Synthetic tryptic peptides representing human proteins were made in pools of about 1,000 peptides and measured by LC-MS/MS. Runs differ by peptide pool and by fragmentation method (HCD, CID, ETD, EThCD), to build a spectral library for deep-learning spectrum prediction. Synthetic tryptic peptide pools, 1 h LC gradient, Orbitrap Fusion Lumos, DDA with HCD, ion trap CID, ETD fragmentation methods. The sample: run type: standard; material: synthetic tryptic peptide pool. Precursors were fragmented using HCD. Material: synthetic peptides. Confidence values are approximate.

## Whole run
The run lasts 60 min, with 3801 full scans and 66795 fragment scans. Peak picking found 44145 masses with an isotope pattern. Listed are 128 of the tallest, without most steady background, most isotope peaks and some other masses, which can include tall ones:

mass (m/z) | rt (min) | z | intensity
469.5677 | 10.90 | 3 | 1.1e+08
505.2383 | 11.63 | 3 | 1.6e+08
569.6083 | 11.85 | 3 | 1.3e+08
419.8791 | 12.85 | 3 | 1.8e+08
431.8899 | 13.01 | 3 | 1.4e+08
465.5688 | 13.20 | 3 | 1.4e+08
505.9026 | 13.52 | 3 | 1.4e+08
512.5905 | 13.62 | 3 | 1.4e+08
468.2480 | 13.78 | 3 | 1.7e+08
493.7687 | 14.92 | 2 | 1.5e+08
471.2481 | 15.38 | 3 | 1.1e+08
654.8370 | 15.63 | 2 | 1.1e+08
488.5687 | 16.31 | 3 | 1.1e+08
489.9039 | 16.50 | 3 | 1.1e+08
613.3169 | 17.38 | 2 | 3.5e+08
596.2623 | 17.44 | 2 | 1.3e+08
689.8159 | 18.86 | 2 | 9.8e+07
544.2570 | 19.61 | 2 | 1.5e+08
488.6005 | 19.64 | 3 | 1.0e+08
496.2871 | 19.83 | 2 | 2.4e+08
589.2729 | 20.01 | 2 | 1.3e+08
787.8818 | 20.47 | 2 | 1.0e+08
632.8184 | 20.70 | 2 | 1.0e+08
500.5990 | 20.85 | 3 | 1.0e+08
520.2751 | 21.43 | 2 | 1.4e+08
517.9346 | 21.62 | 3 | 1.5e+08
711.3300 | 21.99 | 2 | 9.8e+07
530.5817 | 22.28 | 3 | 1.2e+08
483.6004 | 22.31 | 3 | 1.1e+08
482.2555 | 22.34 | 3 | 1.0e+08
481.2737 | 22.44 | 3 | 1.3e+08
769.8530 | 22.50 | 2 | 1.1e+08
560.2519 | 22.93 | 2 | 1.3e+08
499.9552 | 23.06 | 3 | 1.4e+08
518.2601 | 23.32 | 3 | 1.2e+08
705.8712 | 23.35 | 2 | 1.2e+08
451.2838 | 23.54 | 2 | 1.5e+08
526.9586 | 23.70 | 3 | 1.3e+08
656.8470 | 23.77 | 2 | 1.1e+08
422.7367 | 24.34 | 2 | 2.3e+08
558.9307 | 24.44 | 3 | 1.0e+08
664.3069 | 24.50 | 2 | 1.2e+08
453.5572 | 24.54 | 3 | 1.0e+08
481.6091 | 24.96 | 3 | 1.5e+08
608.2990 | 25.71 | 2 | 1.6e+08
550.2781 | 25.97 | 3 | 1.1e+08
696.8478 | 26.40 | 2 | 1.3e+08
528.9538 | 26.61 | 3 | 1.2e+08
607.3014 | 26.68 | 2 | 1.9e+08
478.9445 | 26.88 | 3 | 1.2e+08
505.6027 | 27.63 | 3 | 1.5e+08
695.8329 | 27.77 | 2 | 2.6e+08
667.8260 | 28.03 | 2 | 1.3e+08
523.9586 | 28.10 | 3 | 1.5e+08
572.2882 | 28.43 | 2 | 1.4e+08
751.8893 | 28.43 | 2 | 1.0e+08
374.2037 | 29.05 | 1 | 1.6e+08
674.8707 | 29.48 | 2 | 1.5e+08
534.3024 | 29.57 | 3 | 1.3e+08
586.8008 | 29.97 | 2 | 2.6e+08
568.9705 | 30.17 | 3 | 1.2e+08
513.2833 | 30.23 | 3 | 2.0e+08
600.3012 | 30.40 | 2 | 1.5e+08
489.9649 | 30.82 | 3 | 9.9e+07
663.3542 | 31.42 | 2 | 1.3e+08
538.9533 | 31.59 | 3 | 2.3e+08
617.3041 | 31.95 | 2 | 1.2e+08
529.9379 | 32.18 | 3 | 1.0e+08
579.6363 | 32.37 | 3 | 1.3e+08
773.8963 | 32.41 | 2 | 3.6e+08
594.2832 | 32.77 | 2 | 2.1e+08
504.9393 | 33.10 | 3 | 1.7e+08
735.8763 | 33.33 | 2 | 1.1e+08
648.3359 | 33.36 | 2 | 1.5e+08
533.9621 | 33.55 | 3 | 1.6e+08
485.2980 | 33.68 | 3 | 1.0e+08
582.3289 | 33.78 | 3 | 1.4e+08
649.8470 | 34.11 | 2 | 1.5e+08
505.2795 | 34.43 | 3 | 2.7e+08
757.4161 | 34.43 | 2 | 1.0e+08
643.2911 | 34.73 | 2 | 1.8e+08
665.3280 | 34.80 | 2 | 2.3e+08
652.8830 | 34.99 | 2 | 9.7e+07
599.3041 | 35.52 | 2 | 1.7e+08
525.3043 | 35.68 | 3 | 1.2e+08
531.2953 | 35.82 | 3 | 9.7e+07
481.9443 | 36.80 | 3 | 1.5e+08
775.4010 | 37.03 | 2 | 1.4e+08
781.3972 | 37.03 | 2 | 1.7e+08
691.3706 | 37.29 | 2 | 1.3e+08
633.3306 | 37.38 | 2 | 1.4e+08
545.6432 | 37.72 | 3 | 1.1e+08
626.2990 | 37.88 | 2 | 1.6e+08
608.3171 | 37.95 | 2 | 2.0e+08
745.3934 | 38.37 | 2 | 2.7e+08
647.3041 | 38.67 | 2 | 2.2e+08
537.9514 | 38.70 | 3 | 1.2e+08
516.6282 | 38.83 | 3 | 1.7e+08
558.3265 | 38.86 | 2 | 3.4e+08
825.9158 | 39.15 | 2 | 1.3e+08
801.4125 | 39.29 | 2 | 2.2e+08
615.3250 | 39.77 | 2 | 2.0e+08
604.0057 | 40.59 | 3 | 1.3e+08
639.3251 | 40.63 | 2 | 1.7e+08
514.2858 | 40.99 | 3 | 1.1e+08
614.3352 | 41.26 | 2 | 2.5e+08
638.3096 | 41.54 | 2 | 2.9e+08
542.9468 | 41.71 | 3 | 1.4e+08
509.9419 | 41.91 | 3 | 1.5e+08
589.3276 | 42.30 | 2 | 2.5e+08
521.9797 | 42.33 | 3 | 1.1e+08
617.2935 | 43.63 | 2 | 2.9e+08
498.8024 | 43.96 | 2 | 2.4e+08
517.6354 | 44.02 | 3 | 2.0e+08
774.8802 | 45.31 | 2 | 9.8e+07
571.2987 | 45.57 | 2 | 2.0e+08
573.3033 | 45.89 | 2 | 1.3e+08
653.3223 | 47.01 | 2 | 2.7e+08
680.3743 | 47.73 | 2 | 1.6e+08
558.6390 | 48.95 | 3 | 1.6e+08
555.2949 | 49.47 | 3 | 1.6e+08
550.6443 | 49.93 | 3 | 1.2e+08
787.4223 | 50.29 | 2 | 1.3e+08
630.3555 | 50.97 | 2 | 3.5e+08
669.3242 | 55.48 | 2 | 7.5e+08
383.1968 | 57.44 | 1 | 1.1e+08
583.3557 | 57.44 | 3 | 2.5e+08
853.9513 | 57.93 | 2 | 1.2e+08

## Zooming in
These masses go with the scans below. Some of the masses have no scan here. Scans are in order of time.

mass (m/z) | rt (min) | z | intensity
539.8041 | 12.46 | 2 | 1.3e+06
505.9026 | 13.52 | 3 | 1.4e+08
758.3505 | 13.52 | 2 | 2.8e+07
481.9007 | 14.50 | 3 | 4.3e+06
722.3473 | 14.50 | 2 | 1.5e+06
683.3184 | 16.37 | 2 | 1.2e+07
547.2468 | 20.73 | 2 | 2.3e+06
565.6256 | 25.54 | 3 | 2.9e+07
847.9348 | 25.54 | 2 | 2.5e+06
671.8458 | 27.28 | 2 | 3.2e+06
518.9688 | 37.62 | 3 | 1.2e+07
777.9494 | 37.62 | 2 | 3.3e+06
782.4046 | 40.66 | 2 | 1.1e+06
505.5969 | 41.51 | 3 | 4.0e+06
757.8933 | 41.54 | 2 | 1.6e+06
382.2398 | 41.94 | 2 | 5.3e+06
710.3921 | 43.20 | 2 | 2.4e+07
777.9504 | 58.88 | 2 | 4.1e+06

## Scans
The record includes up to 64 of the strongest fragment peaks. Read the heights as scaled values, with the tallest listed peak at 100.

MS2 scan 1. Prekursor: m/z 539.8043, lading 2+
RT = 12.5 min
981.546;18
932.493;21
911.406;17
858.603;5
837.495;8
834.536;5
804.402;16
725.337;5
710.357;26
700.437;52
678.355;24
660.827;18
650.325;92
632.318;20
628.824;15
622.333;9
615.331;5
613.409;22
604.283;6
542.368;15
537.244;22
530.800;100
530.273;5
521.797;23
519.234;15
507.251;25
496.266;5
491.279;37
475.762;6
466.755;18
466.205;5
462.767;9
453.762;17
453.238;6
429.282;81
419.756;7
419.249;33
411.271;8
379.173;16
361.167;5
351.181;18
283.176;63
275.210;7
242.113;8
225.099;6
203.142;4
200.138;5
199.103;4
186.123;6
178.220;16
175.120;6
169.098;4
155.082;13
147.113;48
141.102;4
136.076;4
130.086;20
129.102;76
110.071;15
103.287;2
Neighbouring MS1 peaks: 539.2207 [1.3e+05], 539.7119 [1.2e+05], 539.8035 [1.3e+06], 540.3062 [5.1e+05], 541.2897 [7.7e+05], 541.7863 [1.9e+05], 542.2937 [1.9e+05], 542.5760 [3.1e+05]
Assignments: 147.113 (y1 +K); 275.210 (y2 +K); 429.282 (y4 +PG); 542.368 (y5 +L); 613.409 (y6 +A); 700.437 (y7 +S); 837.495 (y8 +H); 419.249 (y8(2+)); 462.767 (y9(2+) +S); 981.546 (y10 +G); 491.279 (y10(2+)); 155.082 (b2 +PG); 242.113 (b3 +S); 379.173 (b4 +H); 466.205 (b5 +S); 537.244 (b6 +A); 650.325 (b7 +L); 804.402 (b9 +PG); 932.493 (b10 +K); 466.755 (b10(2+)); 129.102 (y1-18); 130.086 (y1-17); 411.271 (y4-18); 453.762 (y9-18(2+)); 361.167 (b4-18); 519.234 (b6-18); 632.318 (b7-18); 351.181 (a4); 622.333 (a7); 530.800 (prec-18(2+)); 186.123 (int(GK)); 225.099 (int(SH)); 283.176 (int(PGK)); 110.071 (imm(H)); 419.756 (y8(2+) iso1)
Sequence: PGSHSALPGKK
Reliability: 0.99
Other contenders: none found

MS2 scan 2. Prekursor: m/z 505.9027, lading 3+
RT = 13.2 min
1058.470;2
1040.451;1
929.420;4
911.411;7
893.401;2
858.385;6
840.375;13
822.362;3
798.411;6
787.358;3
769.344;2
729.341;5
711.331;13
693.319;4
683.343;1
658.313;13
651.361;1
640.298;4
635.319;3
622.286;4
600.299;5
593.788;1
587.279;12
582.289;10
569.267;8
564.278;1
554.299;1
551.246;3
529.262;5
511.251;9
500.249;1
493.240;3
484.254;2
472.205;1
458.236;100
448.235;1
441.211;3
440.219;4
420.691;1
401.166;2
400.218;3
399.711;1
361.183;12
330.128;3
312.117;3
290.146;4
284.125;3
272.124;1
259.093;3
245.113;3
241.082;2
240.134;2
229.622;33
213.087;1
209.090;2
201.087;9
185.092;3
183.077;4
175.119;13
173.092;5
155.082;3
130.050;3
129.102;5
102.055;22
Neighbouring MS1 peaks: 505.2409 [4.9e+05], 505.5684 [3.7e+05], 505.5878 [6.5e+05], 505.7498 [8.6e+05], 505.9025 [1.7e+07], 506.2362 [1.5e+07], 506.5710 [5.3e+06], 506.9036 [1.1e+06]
Assignments: 175.119 (y1 +R); 290.146 (y2 +D); 361.183 (y3 +A); 587.279 (y5 +EP); 658.313 (y6 +A); 787.358 (y7 +E); 593.788 (y11(2+)); 201.087 (b2 +EA); 330.128 (b3 +E); 529.262 (b5 +KA); 600.299 (b6 +A); 729.341 (b7 +E); 858.385 (b8 +E); 929.420 (b9 +A); 1058.470 (b10 +E); 440.219 (y4-18); 569.267 (y5-18); 640.298 (y6-18); 769.344 (y7-18); 183.077 (b2-18); 312.117 (b3-18); 511.251 (b5-18); 582.289 (b6-18); 711.331 (b7-18); 840.375 (b8-18); 420.691 (b8-18(2+)); 911.411 (b9-18); 1040.451 (b10-18); 102.055 (a1); 173.092 (a2); 241.082 (int(EE-18)); 259.093 (int(EE)); 272.124 (int(AAE)); 284.125 (int(PAD)); 400.218 (int(AEKA)); 401.166 (int(AAEE))
Sequence: EAEKAAEEAEPADR
Reliability: 0.99
Other contenders: none found

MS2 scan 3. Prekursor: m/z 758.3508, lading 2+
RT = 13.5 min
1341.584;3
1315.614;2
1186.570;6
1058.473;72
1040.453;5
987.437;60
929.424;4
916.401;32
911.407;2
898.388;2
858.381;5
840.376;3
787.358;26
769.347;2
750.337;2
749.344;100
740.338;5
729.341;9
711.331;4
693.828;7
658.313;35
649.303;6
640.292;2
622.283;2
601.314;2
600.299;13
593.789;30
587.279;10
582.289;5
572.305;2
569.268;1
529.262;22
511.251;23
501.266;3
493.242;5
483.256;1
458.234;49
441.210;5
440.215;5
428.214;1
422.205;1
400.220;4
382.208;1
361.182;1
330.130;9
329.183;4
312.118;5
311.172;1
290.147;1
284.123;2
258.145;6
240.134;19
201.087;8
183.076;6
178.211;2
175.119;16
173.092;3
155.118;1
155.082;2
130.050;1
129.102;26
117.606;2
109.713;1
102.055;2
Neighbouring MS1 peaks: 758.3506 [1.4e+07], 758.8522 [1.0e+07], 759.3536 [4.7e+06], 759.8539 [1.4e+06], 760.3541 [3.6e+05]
Same neutral mass as scan 2, in a different charge state and at about the same time. Recurring here: that scan's b10, y1, y2, y3, y5, y6, y7 and y11(2+).
Assignments: 175.119 (y1 +R); 290.147 (y2 +D); 361.182 (y3 +A); 587.279 (y5 +EP); 658.313 (y6 +A); 787.358 (y7 +E); 916.401 (y8 +E); 987.437 (y9 +A); 1186.570 (y11 +KA); 593.789 (y11(2+)); 1315.614 (y12 +E); 693.828 (y13(2+) +A); 201.087 (b2 +EA); 330.130 (b3 +E); 529.262 (b5 +KA); 600.299 (b6 +A); 729.341 (b7 +E); 858.381 (b8 +E); 929.424 (b9 +A); 1058.473 (b10 +E); 1341.584 (b13 +PAD); 569.268 (y5-18); 769.347 (y7-18); 898.388 (y8-18); 649.303 (y12-18(2+)); 183.076 (b2-18); 312.118 (b3-18); 440.215 (b4-18); 511.251 (b5-18); 582.289 (b6-18); 711.331 (b7-18); 840.376 (b8-18); 911.407 (b9-18); 1040.453 (b10-18); 102.055 (a1); 173.092 (a2); 501.266 (a5); 572.305 (a6); 749.344 (prec-18(2+)); 240.134 (int(EK-18)); 258.145 (int(EK)); 284.123 (int(PAD)); 311.172 (int(AEK-18)); 329.183 (int(AEK)); 400.220 (int(AEKA))
Sequence: EAEKAAEEAEPADR
Reliability: 0.99
Other contenders: none found

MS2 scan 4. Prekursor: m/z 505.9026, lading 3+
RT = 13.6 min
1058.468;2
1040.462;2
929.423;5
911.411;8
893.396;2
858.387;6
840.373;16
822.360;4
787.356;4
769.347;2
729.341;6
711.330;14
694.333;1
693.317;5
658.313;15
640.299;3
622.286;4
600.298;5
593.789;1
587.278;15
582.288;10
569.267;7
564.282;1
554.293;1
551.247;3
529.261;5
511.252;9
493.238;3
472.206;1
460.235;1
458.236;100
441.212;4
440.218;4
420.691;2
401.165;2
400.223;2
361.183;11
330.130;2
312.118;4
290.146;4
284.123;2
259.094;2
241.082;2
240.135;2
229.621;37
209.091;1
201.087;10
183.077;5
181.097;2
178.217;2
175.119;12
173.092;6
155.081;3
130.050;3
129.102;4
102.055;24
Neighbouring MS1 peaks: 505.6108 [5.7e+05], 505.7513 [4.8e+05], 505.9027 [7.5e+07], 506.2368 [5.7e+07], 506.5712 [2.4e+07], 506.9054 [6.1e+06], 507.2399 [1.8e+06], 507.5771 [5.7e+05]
Same precursor as scan 2 and at about the same time. Recurring here: that scan's b10, y1, y2, y3, y5, y6, y7 and y11(2+).
Assignments: 175.119 (y1 +R); 290.146 (y2 +D); 361.183 (y3 +A); 181.097 (y3(2+)); 587.278 (y5 +EP); 658.313 (y6 +A); 787.356 (y7 +E); 593.789 (y11(2+)); 201.087 (b2 +EA); 330.130 (b3 +E); 529.261 (b5 +KA); 600.298 (b6 +A); 729.341 (b7 +E); 858.387 (b8 +E); 929.423 (b9 +A); 1058.468 (b10 +E); 569.267 (y5-18); 640.299 (y6-18); 769.347 (y7-18); 183.077 (b2-18); 312.118 (b3-18); 440.218 (b4-18); 511.252 (b5-18); 582.288 (b6-18); 711.330 (b7-18); 840.373 (b8-18); 420.691 (b8-18(2+)); 911.411 (b9-18); 1040.462 (b10-18); 102.055 (a1); 173.092 (a2); 241.082 (int(EE-18)); 259.094 (int(EE)); 284.123 (int(PAD)); 400.223 (int(AEKA)); 401.165 (int(AAEE))
Sequence: EAEKAAEEAEPADR
Reliability: 0.99
Other contenders: none found

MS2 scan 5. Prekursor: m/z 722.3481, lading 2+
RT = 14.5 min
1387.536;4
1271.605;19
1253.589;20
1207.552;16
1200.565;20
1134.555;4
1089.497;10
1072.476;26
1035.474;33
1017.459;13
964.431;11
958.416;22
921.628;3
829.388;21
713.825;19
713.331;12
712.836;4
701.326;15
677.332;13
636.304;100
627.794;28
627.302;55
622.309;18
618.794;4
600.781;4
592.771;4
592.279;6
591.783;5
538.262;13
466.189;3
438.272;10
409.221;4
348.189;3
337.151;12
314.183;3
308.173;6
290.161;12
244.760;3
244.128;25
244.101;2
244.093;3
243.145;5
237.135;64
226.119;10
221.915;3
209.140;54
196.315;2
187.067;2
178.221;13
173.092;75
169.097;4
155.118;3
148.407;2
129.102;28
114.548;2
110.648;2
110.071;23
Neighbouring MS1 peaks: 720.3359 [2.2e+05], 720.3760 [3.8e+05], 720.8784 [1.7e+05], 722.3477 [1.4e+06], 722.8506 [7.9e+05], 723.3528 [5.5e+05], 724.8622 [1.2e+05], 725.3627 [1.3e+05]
Assignments: 173.092 (y2 +PG); 244.128 (y3 +A); 1035.474 (y9); 1207.552 (y11 +AT); 237.135 (b2 +HV); 308.173 (b3 +A); 409.221 (b4 +T); 538.262 (b5 +E); 701.326 (b6 +Y); 829.388 (b7 +Q); 958.416 (b8 +E); 1072.476 (b9 +N); 1200.565 (b10 +K); 600.781 (b10(2+)); 1271.605 (b11 +A); 636.304 (b11(2+)); 226.119 (y3-18); 1017.459 (y9-18); 290.161 (b3-18); 591.783 (b10-18(2+)); 592.279 (b10-17(2+)); 1253.589 (b11-18); 627.302 (b11-18(2+)); 627.794 (b11-17(2+)); 209.140 (a2); 713.331 (prec-18(2+)); 713.825 (prec-17(2+)); 169.097 (int(AP)); 243.145 (int(NK)); 244.093 (int(EN)); 314.183 (int(NKA)); 110.071 (imm(H)); 592.771 (b10-17(2+) iso1)
Sequence: HVATEYQENKAPG
Reliability: 0.99
Other contenders: none found

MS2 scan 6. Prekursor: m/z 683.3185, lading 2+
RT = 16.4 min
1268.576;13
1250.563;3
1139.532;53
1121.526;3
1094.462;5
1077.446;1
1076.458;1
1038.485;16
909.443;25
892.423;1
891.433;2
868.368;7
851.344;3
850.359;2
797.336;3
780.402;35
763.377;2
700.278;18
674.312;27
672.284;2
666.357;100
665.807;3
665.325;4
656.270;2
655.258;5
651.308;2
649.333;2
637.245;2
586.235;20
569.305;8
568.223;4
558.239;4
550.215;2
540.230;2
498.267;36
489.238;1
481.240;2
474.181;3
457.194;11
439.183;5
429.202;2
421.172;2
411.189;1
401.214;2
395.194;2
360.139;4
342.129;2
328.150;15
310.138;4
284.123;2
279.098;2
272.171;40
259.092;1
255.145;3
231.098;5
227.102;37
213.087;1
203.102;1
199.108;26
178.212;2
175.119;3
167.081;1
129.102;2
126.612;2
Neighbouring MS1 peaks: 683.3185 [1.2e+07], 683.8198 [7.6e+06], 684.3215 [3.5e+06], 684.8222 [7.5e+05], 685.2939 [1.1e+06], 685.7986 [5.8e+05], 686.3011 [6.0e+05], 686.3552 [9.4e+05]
Assignments: 175.119 (y1 +R); 272.171 (y2 +P); 401.214 (y3 +E); 498.267 (y4 +P); 569.305 (y5 +A); 666.357 (y6 +P); 780.402 (y7 +N); 909.443 (y8 +E); 1038.485 (y9 +E); 1139.532 (y10 +T); 1268.576 (y11 +E); 227.102 (b2 +PE); 328.150 (b3 +T); 457.194 (b4 +E); 586.235 (b5 +E); 700.278 (b6 +N); 797.336 (b7 +P); 868.368 (b8 +A); 1094.462 (b10 +PE); 255.145 (y2-17); 481.240 (y4-17); 649.333 (y6-17); 763.377 (y7-17); 891.433 (y8-18); 892.423 (y8-17); 1121.526 (y10-18); 1250.563 (y11-18); 310.138 (b3-18); 439.183 (b4-18); 568.223 (b5-18); 850.359 (b8-18); 851.344 (b8-17); 1076.458 (b10-18); 1077.446 (b10-17); 199.108 (a2); 429.202 (a4); 558.239 (a5); 672.284 (a6); 674.312 (prec-18(2+)); 203.102 (int(ET-28)); 213.087 (int(ET-18)); 231.098 (int(ET)); 259.092 (int(EE)); 342.129 (int(ETE-18)); 360.139 (int(ETE)); 395.194 (int(PAPE)); 474.181 (int(TEEN))
Sequence: PETEENPAPEPR
Reliability: 0.99
Other contenders: none found

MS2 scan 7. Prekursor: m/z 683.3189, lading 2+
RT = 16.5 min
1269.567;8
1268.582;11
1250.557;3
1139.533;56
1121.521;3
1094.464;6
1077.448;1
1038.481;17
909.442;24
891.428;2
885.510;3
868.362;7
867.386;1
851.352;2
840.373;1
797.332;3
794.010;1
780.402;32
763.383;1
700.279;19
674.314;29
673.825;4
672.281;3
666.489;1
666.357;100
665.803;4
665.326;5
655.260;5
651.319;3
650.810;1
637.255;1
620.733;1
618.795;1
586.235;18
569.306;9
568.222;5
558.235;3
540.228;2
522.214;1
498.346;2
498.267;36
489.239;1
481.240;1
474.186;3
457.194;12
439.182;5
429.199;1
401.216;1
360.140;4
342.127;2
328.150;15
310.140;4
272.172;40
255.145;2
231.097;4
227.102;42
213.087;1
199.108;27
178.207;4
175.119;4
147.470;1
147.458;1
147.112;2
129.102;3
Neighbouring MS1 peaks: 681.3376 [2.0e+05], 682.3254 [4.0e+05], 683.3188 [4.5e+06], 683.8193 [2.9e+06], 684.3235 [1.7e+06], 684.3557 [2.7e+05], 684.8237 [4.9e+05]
Same precursor as scan 6 and at about the same time. Recurring here: that scan's y4, y5, y6, y7, y8, y9, y10 and y11.
Assignments: 175.119 (y1 +R); 272.172 (y2 +P); 401.216 (y3 +E); 498.267 (y4 +P); 569.306 (y5 +A); 666.357 (y6 +P); 780.402 (y7 +N); 909.442 (y8 +E); 1038.481 (y9 +E); 1139.533 (y10 +T); 1268.582 (y11 +E); 227.102 (b2 +PE); 328.150 (b3 +T); 457.194 (b4 +E); 586.235 (b5 +E); 700.279 (b6 +N); 797.332 (b7 +P); 868.362 (b8 +A); 1094.464 (b10 +PE); 255.145 (y2-17); 481.240 (y4-17); 891.428 (y8-18); 1121.521 (y10-18); 1250.557 (y11-18); 310.140 (b3-18); 439.182 (b4-18); 568.222 (b5-18); 199.108 (a2); 429.199 (a4); 558.235 (a5); 672.281 (a6); 840.373 (a8); 674.314 (prec-18(2+)); 213.087 (int(ET-18)); 231.097 (int(ET)); 342.127 (int(ETE-18)); 360.140 (int(ETE)); 474.186 (int(TEEN)); 1269.567 (y11 iso1)
Sequence: PETEENPAPEPR
Reliability: 0.99
Other contenders: none found

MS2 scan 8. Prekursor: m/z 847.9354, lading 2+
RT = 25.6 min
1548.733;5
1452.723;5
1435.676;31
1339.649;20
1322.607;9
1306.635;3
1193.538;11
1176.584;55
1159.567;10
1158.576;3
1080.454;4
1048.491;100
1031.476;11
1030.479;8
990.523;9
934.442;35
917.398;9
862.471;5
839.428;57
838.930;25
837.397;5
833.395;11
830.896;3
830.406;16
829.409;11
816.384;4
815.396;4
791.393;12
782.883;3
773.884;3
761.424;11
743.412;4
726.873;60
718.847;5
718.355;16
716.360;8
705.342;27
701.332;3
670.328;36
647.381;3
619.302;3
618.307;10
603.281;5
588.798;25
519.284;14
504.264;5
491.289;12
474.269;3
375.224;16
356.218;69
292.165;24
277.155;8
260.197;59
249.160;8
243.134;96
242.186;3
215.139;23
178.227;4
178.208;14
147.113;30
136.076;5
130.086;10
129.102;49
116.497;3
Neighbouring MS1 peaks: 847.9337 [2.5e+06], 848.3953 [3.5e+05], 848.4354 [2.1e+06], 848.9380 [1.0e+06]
Assignments: 147.113 (y1 +K); 260.197 (y2 +L); 375.224 (y3 +D); 504.264 (y4 +E); 618.307 (y5 +N); 705.342 (y6 +S); 833.395 (y7 +Q); 934.442 (y8 +T); 1048.491 (y9 +N); 1176.584 (y10 +K); 588.798 (y10(2+)); 1339.649 (y11 +Y); 670.328 (y11(2+)); 1452.723 (y12 +L); 726.873 (y12(2+)); 791.393 (y13(2+) +E); 243.134 (b2 +LE); 356.218 (b3 +L); 519.284 (b4 +Y); 647.381 (b5 +K); 761.424 (b6 +N); 862.471 (b7 +T); 990.523 (b8 +Q); 1435.676 (b12); 1548.733 (b13 +L); 129.102 (y1-18); 130.086 (y1-17); 242.186 (y2-18); 815.396 (y7-18); 816.384 (y7-17); 1030.479 (y9-18); 1031.476 (y9-17); 1158.576 (y10-18); 1159.567 (y10-17); 1322.607 (y11-17); 782.883 (y13-17(2+)); 743.412 (b6-18); 215.139 (a2); 491.289 (a4); 838.930 (prec-18(2+)); 839.428 (prec-17(2+)); 249.160 (int(LY-28)); 277.155 (int(LY)); 292.165 (int(YK)); 136.076 (imm(Y)); 619.302 (y5 iso1)
Sequence: LELYKNTQSNEDLK
Reliability: 0.99
Other contenders: none found

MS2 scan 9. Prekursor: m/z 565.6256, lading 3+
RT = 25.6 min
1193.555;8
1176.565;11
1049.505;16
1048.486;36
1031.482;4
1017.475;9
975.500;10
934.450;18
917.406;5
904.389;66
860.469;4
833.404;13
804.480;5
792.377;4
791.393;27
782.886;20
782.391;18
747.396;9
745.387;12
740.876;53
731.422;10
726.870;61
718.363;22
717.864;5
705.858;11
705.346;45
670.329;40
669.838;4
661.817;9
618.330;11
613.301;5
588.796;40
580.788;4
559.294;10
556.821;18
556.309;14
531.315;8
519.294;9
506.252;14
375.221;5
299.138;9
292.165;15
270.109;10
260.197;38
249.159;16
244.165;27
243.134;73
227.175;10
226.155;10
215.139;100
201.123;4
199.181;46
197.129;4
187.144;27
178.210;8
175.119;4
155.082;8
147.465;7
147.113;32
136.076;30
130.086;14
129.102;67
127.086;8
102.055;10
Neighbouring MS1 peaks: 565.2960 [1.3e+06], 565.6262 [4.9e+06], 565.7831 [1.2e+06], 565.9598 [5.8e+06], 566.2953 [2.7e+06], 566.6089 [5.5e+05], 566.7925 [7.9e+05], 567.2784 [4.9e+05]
Same neutral mass as scan 8, in a different charge state and at about the same time. Recurring here: that scan's y7, y8, y9, y10, y10(2+), y11(2+), y12(2+) and y13(2+).
Assignments: 147.113 (y1 +K); 260.197 (y2 +L); 375.221 (y3 +D); 705.346 (y6 +SNE); 833.404 (y7 +Q); 934.450 (y8 +T); 1048.486 (y9 +N); 1176.565 (y10 +K); 588.796 (y10(2+)); 670.329 (y11(2+) +Y); 726.870 (y12(2+) +L); 791.393 (y13(2+) +E); 243.134 (b2 +LE); 129.102 (y1-18); 130.086 (y1-17); 917.406 (y8-17); 1031.482 (y9-17); 661.817 (y11-17(2+)); 717.864 (y12-18(2+)); 782.391 (y13-18(2+)); 782.886 (y13-17(2+)); 215.139 (a2); 292.165 (int(YK)); 519.294 (int(LYKN)); 102.055 (imm(E)); 136.076 (imm(Y)); 1049.505 (y9 iso1)
Sequence: LELYKNTQSNEDLK
Reliability: 0.99
Other contenders: none found

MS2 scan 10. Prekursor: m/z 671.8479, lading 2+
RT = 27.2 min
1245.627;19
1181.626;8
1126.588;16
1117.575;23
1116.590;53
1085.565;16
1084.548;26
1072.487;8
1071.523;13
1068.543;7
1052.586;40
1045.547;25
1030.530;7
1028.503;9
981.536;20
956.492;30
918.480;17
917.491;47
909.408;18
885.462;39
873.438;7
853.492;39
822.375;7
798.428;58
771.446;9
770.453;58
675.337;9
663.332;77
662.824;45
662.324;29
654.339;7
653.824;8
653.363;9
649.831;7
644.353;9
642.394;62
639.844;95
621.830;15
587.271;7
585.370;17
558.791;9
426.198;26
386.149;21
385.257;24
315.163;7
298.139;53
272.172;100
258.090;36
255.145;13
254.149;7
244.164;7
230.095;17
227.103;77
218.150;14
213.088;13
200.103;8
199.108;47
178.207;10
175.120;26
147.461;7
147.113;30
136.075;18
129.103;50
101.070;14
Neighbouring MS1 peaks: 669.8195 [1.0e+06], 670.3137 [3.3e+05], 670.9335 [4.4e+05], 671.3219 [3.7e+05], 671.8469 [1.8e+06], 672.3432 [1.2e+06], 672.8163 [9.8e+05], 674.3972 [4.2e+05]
Assignments: 175.120 (y1 +R); 272.172 (y2 +P); 385.257 (y3 +L); 585.370 (y5 +SL); 642.394 (y6 +G); 770.453 (y7 +Q); 917.491 (y8 +M(+15.99)); 1045.547 (y9 +Q); 1116.590 (y10 +A); 558.791 (y10(2+)); 1245.627 (y11 +E); 227.103 (b2 +PE); 298.139 (b3 +A); 426.198 (b4 +Q); 1071.523 (b10); 255.145 (y2-17); 853.492 (y8-64); 981.536 (y9-64); 1028.503 (y9-17); 1052.586 (y10-64); 1181.626 (y11-64); 199.108 (a2); 639.844 (prec-64(2+)); 663.332 (prec-17(2+)); 200.103 (int(AQ)); 101.070 (imm(Q)); 771.446 (y7 iso1); 918.480 (y8 iso1); 1117.575 (y10 iso1)
Sequence: PEAQM(+15.99)QGSLLPR
Reliability: 0.90
Other contenders: none found

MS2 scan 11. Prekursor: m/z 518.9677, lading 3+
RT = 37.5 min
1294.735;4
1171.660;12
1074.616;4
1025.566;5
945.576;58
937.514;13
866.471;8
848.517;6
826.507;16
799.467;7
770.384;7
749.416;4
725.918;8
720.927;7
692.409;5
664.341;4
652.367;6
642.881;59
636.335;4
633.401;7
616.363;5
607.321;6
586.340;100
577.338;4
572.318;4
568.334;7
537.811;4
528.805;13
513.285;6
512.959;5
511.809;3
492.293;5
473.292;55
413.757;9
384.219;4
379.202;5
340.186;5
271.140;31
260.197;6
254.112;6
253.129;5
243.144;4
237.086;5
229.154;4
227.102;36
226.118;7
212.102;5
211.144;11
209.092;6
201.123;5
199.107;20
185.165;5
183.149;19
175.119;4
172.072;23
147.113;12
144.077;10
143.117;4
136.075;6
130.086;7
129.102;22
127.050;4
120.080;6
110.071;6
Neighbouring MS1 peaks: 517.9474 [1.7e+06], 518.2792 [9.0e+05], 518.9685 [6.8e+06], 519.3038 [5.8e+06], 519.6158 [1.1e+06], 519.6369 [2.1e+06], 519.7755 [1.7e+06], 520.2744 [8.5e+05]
Assignments: 147.113 (y1 +K); 260.197 (y2 +I); 633.401 (y5 +LPY); 848.517 (y7 +SK); 945.576 (y8 +P); 473.292 (y8(2+)); 1074.616 (y9 +E); 537.811 (y9(2+)); 1171.660 (y10 +P); 586.340 (y10(2+)); 642.881 (y11(2+) +I); 692.409 (y12(2+) +V); 720.927 (y13(2+) +G); 172.072 (b2 +NG); 271.140 (b3 +V); 384.219 (b4 +I); 129.102 (y1-18); 130.086 (y1-17); 616.363 (y5-17); 528.805 (y9-18(2+)); 577.338 (y10-18(2+)); 253.129 (b3-18); 254.112 (b3-17); 144.077 (a2); 243.144 (a3); 512.959 (prec-18(3+)); 513.285 (prec-17(3+)); 183.149 (int(IP-28)); 199.107 (int(PE-28)); 209.092 (int(PE-18)); 211.144 (int(IP)); 227.102 (int(PE)); 340.186 (int(IPE)); 652.367 (int(PEPSKL)); 136.075 (imm(Y))
Sequence: NGVIPEPSKLPYIK
Reliability: 0.99
Other contenders: none found

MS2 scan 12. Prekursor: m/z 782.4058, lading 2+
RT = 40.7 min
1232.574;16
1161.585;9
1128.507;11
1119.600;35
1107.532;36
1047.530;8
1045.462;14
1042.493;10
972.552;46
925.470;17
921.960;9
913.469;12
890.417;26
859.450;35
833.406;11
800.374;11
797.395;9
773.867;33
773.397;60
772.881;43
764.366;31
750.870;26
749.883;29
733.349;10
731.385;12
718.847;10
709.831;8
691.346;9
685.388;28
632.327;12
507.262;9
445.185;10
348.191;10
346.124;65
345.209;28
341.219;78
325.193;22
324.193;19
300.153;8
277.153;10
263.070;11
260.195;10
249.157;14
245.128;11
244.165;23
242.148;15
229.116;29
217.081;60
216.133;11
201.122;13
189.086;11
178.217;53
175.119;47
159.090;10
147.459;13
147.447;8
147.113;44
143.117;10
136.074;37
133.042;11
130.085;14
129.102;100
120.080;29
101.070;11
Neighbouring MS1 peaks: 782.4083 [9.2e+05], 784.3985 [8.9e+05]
Assignments: 147.113 (y1 +K); 244.165 (y2 +P); 341.219 (y3 +P); 632.327 (y5 +QY); 731.385 (y6 +V); 859.450 (y7 +Q); 972.552 (y8 +L); 1119.600 (y9 +F); 217.081 (b2 +SE); 346.124 (b3 +E); 445.185 (b4 +V); 833.406 (b7 +FLQ); 129.102 (y1-18); 130.085 (y1-17); 324.193 (y3-17); 1042.493 (b9-18); 189.086 (a2); 773.397 (prec-18(2+)); 773.867 (prec-17(2+)); 201.122 (int(EV-28)); 229.116 (int(EV)); 242.148 (int(LQ)); 101.070 (imm(Q)); 120.080 (imm(F)); 136.074 (imm(Y))
Sequence: SEEVFLQVQYPPK
Reliability: 0.99
Other contenders: none found

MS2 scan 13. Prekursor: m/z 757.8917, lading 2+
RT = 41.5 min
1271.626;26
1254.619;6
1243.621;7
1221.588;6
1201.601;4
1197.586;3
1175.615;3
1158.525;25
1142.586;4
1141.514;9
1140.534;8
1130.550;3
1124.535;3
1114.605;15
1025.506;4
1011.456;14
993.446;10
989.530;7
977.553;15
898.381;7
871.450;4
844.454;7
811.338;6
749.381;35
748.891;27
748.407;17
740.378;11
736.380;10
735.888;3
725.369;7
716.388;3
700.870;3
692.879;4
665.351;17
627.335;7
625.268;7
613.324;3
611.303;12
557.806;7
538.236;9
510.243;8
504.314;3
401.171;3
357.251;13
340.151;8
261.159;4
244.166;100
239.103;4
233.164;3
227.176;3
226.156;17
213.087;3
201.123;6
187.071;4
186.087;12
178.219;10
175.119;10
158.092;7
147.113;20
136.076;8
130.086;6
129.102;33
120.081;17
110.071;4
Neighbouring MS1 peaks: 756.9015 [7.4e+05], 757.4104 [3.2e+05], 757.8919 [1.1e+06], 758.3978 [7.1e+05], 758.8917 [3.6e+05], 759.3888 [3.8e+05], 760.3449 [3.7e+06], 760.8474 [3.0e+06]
Assignments: 147.113 (y1 +K); 244.166 (y2 +P); 357.251 (y3 +L); 504.314 (y4 +F); 977.553 (y8); 1114.605 (y9 +H); 557.806 (y9(2+)); 665.351 (y11(2+) +SQ); 700.870 (y12(2+) +A); 186.087 (b2 +NA); 538.236 (b5 +SQH); 625.268 (b6 +S); 811.338 (b7 +W); 898.381 (b8 +S); 1011.456 (b9 +L); 1158.525 (b10 +F); 1271.626 (b11 +L); 129.102 (y1-18); 130.086 (y1-17); 226.156 (y2-18); 613.324 (y10-17(2+)); 993.446 (b9-18); 1140.534 (b10-18); 1141.514 (b10-17); 158.092 (a2); 510.243 (a5); 1130.550 (a10); 1243.621 (a11); 748.891 (prec-18(2+)); 749.381 (prec-17(2+)); 201.123 (int(SL)); 233.164 (int(LF-28)); 261.159 (int(LF)); 110.071 (imm(H)); 120.081 (imm(F))
Sequence: NASQHSWSLFLPK
Reliability: 0.99
Other contenders: none found

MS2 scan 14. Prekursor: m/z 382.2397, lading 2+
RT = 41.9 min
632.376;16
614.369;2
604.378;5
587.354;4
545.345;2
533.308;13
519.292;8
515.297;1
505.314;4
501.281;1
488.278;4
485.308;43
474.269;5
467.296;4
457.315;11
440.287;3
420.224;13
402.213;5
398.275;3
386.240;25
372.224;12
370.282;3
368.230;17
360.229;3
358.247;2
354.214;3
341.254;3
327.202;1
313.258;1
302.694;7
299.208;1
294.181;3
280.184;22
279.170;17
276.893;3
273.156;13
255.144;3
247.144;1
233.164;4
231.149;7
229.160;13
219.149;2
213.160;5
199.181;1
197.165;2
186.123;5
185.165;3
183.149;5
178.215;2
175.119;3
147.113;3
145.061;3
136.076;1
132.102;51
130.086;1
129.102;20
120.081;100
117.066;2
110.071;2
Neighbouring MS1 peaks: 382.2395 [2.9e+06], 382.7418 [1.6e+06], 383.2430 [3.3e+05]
Assignments: 132.102 (y1 +L); 279.170 (y2 +F); 145.061 (b2 +SG); 273.156 (b3 +K); 386.240 (b4 +L); 485.308 (b5 +V); 632.376 (b6 +F); 360.229 (y3-18); 255.144 (b3-18); 368.230 (b4-18); 467.296 (b5-18); 614.369 (b6-18); 117.066 (a2); 358.247 (a4); 457.315 (a5); 604.378 (a6); 185.165 (int(LV-28)); 186.123 (int(GK)); 213.160 (int(LV)); 219.149 (int(VF-28)); 247.144 (int(VF)); 299.208 (int(GKL)); 341.254 (int(KLV)); 398.275 (int(GKLV)); 120.081 (imm(F))
Sequence: SGKLVFL
Reliability: 0.98
Other contenders: none found

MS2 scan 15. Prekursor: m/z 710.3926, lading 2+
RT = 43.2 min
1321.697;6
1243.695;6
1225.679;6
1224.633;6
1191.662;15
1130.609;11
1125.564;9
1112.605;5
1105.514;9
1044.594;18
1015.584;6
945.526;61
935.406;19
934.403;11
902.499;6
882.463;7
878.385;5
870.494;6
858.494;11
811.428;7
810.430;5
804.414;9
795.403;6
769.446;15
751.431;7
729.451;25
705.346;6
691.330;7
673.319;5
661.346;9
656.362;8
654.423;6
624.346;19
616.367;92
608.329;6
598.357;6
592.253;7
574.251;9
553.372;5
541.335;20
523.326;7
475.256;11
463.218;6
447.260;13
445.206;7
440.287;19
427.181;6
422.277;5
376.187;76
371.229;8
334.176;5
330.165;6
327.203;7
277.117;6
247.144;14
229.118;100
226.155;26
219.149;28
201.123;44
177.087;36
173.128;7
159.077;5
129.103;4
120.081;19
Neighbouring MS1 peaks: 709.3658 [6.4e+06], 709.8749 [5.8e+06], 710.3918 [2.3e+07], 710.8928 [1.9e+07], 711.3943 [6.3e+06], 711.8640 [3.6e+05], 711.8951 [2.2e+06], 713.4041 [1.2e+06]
Assignments: 177.087 (y2 +TG); 616.367 (y6); 729.451 (y7 +L); 858.494 (y8 +E); 945.526 (y9 +S); 1044.594 (y10 +V); 1191.662 (y11 +F); 229.118 (b2 +VE); 376.187 (b3 +F); 475.256 (b4 +V); 691.330 (b6 +SE); 804.414 (b7 +L); 1130.609 (b10 +PKT); 1243.695 (b11 +I); 159.077 (y2-18); 598.357 (y6-18); 673.319 (b6-18); 1112.605 (b10-18); 1225.679 (b11-18); 201.123 (a2); 447.260 (a4); 219.149 (int(FV-28)); 226.155 (int(PK)); 247.144 (int(FV)); 277.117 (int(EF)); 327.203 (int(PKT)); 330.165 (int(SEL)); 334.176 (int(FVS)); 440.287 (int(LPKT)); 463.218 (int(EFVS)); 541.335 (int(PKTIT)); 120.081 (imm(F))
Sequence: VEFVSELPKTITG
Reliability: 0.99
Other contenders: none found

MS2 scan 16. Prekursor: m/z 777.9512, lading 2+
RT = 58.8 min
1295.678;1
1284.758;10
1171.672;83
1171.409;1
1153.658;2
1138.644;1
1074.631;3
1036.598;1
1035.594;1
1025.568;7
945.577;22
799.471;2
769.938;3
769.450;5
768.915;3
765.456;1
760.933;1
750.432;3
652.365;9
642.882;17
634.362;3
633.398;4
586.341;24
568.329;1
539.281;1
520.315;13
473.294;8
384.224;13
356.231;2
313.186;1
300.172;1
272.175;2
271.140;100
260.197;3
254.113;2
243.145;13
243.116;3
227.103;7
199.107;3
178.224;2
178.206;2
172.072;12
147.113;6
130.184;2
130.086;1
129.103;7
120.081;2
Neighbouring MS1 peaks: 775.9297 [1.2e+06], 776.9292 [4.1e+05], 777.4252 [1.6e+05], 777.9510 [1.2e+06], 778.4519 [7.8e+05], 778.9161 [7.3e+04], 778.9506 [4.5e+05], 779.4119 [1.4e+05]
Same neutral mass as scan 11, in a different charge state, but 21 min later. The peaks in common include that scan's y1, y2, y5, y8, y8(2+), y10, y10(2+) and y11(2+).
Assignments: 147.113 (y1 +K); 260.197 (y2 +I); 520.315 (y4 +PY); 633.398 (y5 +L); 945.577 (y8 +PSK); 473.294 (y8(2+)); 1171.672 (y10 +PE); 586.341 (y10(2+)); 1284.758 (y11 +I); 642.882 (y11(2+)); 172.072 (b2 +NG); 271.140 (b3 +V); 384.224 (b4 +I); 129.103 (y1-18); 130.086 (y1-17); 1153.658 (y10-18); 634.362 (y11-17(2+)); 254.113 (b3-17); 243.145 (a3); 356.231 (a4); 199.107 (int(PE-28)); 227.103 (int(PE)); 313.186 (int(PSK)); 539.281 (int(PEPSK)); 652.365 (int(PEPSKL))
Sequence: NGVIPEPSKLPYIK
Reliability: 0.99
Other contenders: none found

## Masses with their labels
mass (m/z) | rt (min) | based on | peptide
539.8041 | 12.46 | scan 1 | PGSHSALPGKK
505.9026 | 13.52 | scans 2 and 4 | EAEKAAEEAEPADR
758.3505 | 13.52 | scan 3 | EAEKAAEEAEPADR
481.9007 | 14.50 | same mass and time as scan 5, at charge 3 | HVATEYQENKAPG
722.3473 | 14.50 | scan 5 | HVATEYQENKAPG
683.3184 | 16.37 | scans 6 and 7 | PETEENPAPEPR
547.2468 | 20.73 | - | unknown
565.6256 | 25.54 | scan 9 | LELYKNTQSNEDLK
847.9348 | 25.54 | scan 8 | LELYKNTQSNEDLK
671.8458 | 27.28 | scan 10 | PEAQM(+15.99)QGSLLPR
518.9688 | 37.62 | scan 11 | NGVIPEPSKLPYIK
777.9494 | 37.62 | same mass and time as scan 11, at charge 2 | NGVIPEPSKLPYIK
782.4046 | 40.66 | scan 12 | SEEVFLQVQYPPK
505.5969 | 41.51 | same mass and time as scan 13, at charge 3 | NASQHSWSLFLPK
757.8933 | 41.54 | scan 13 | NASQHSWSLFLPK
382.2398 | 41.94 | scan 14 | SGKLVFL
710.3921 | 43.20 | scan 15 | VEFVSELPKTITG
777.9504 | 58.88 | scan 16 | NGVIPEPSKLPYIK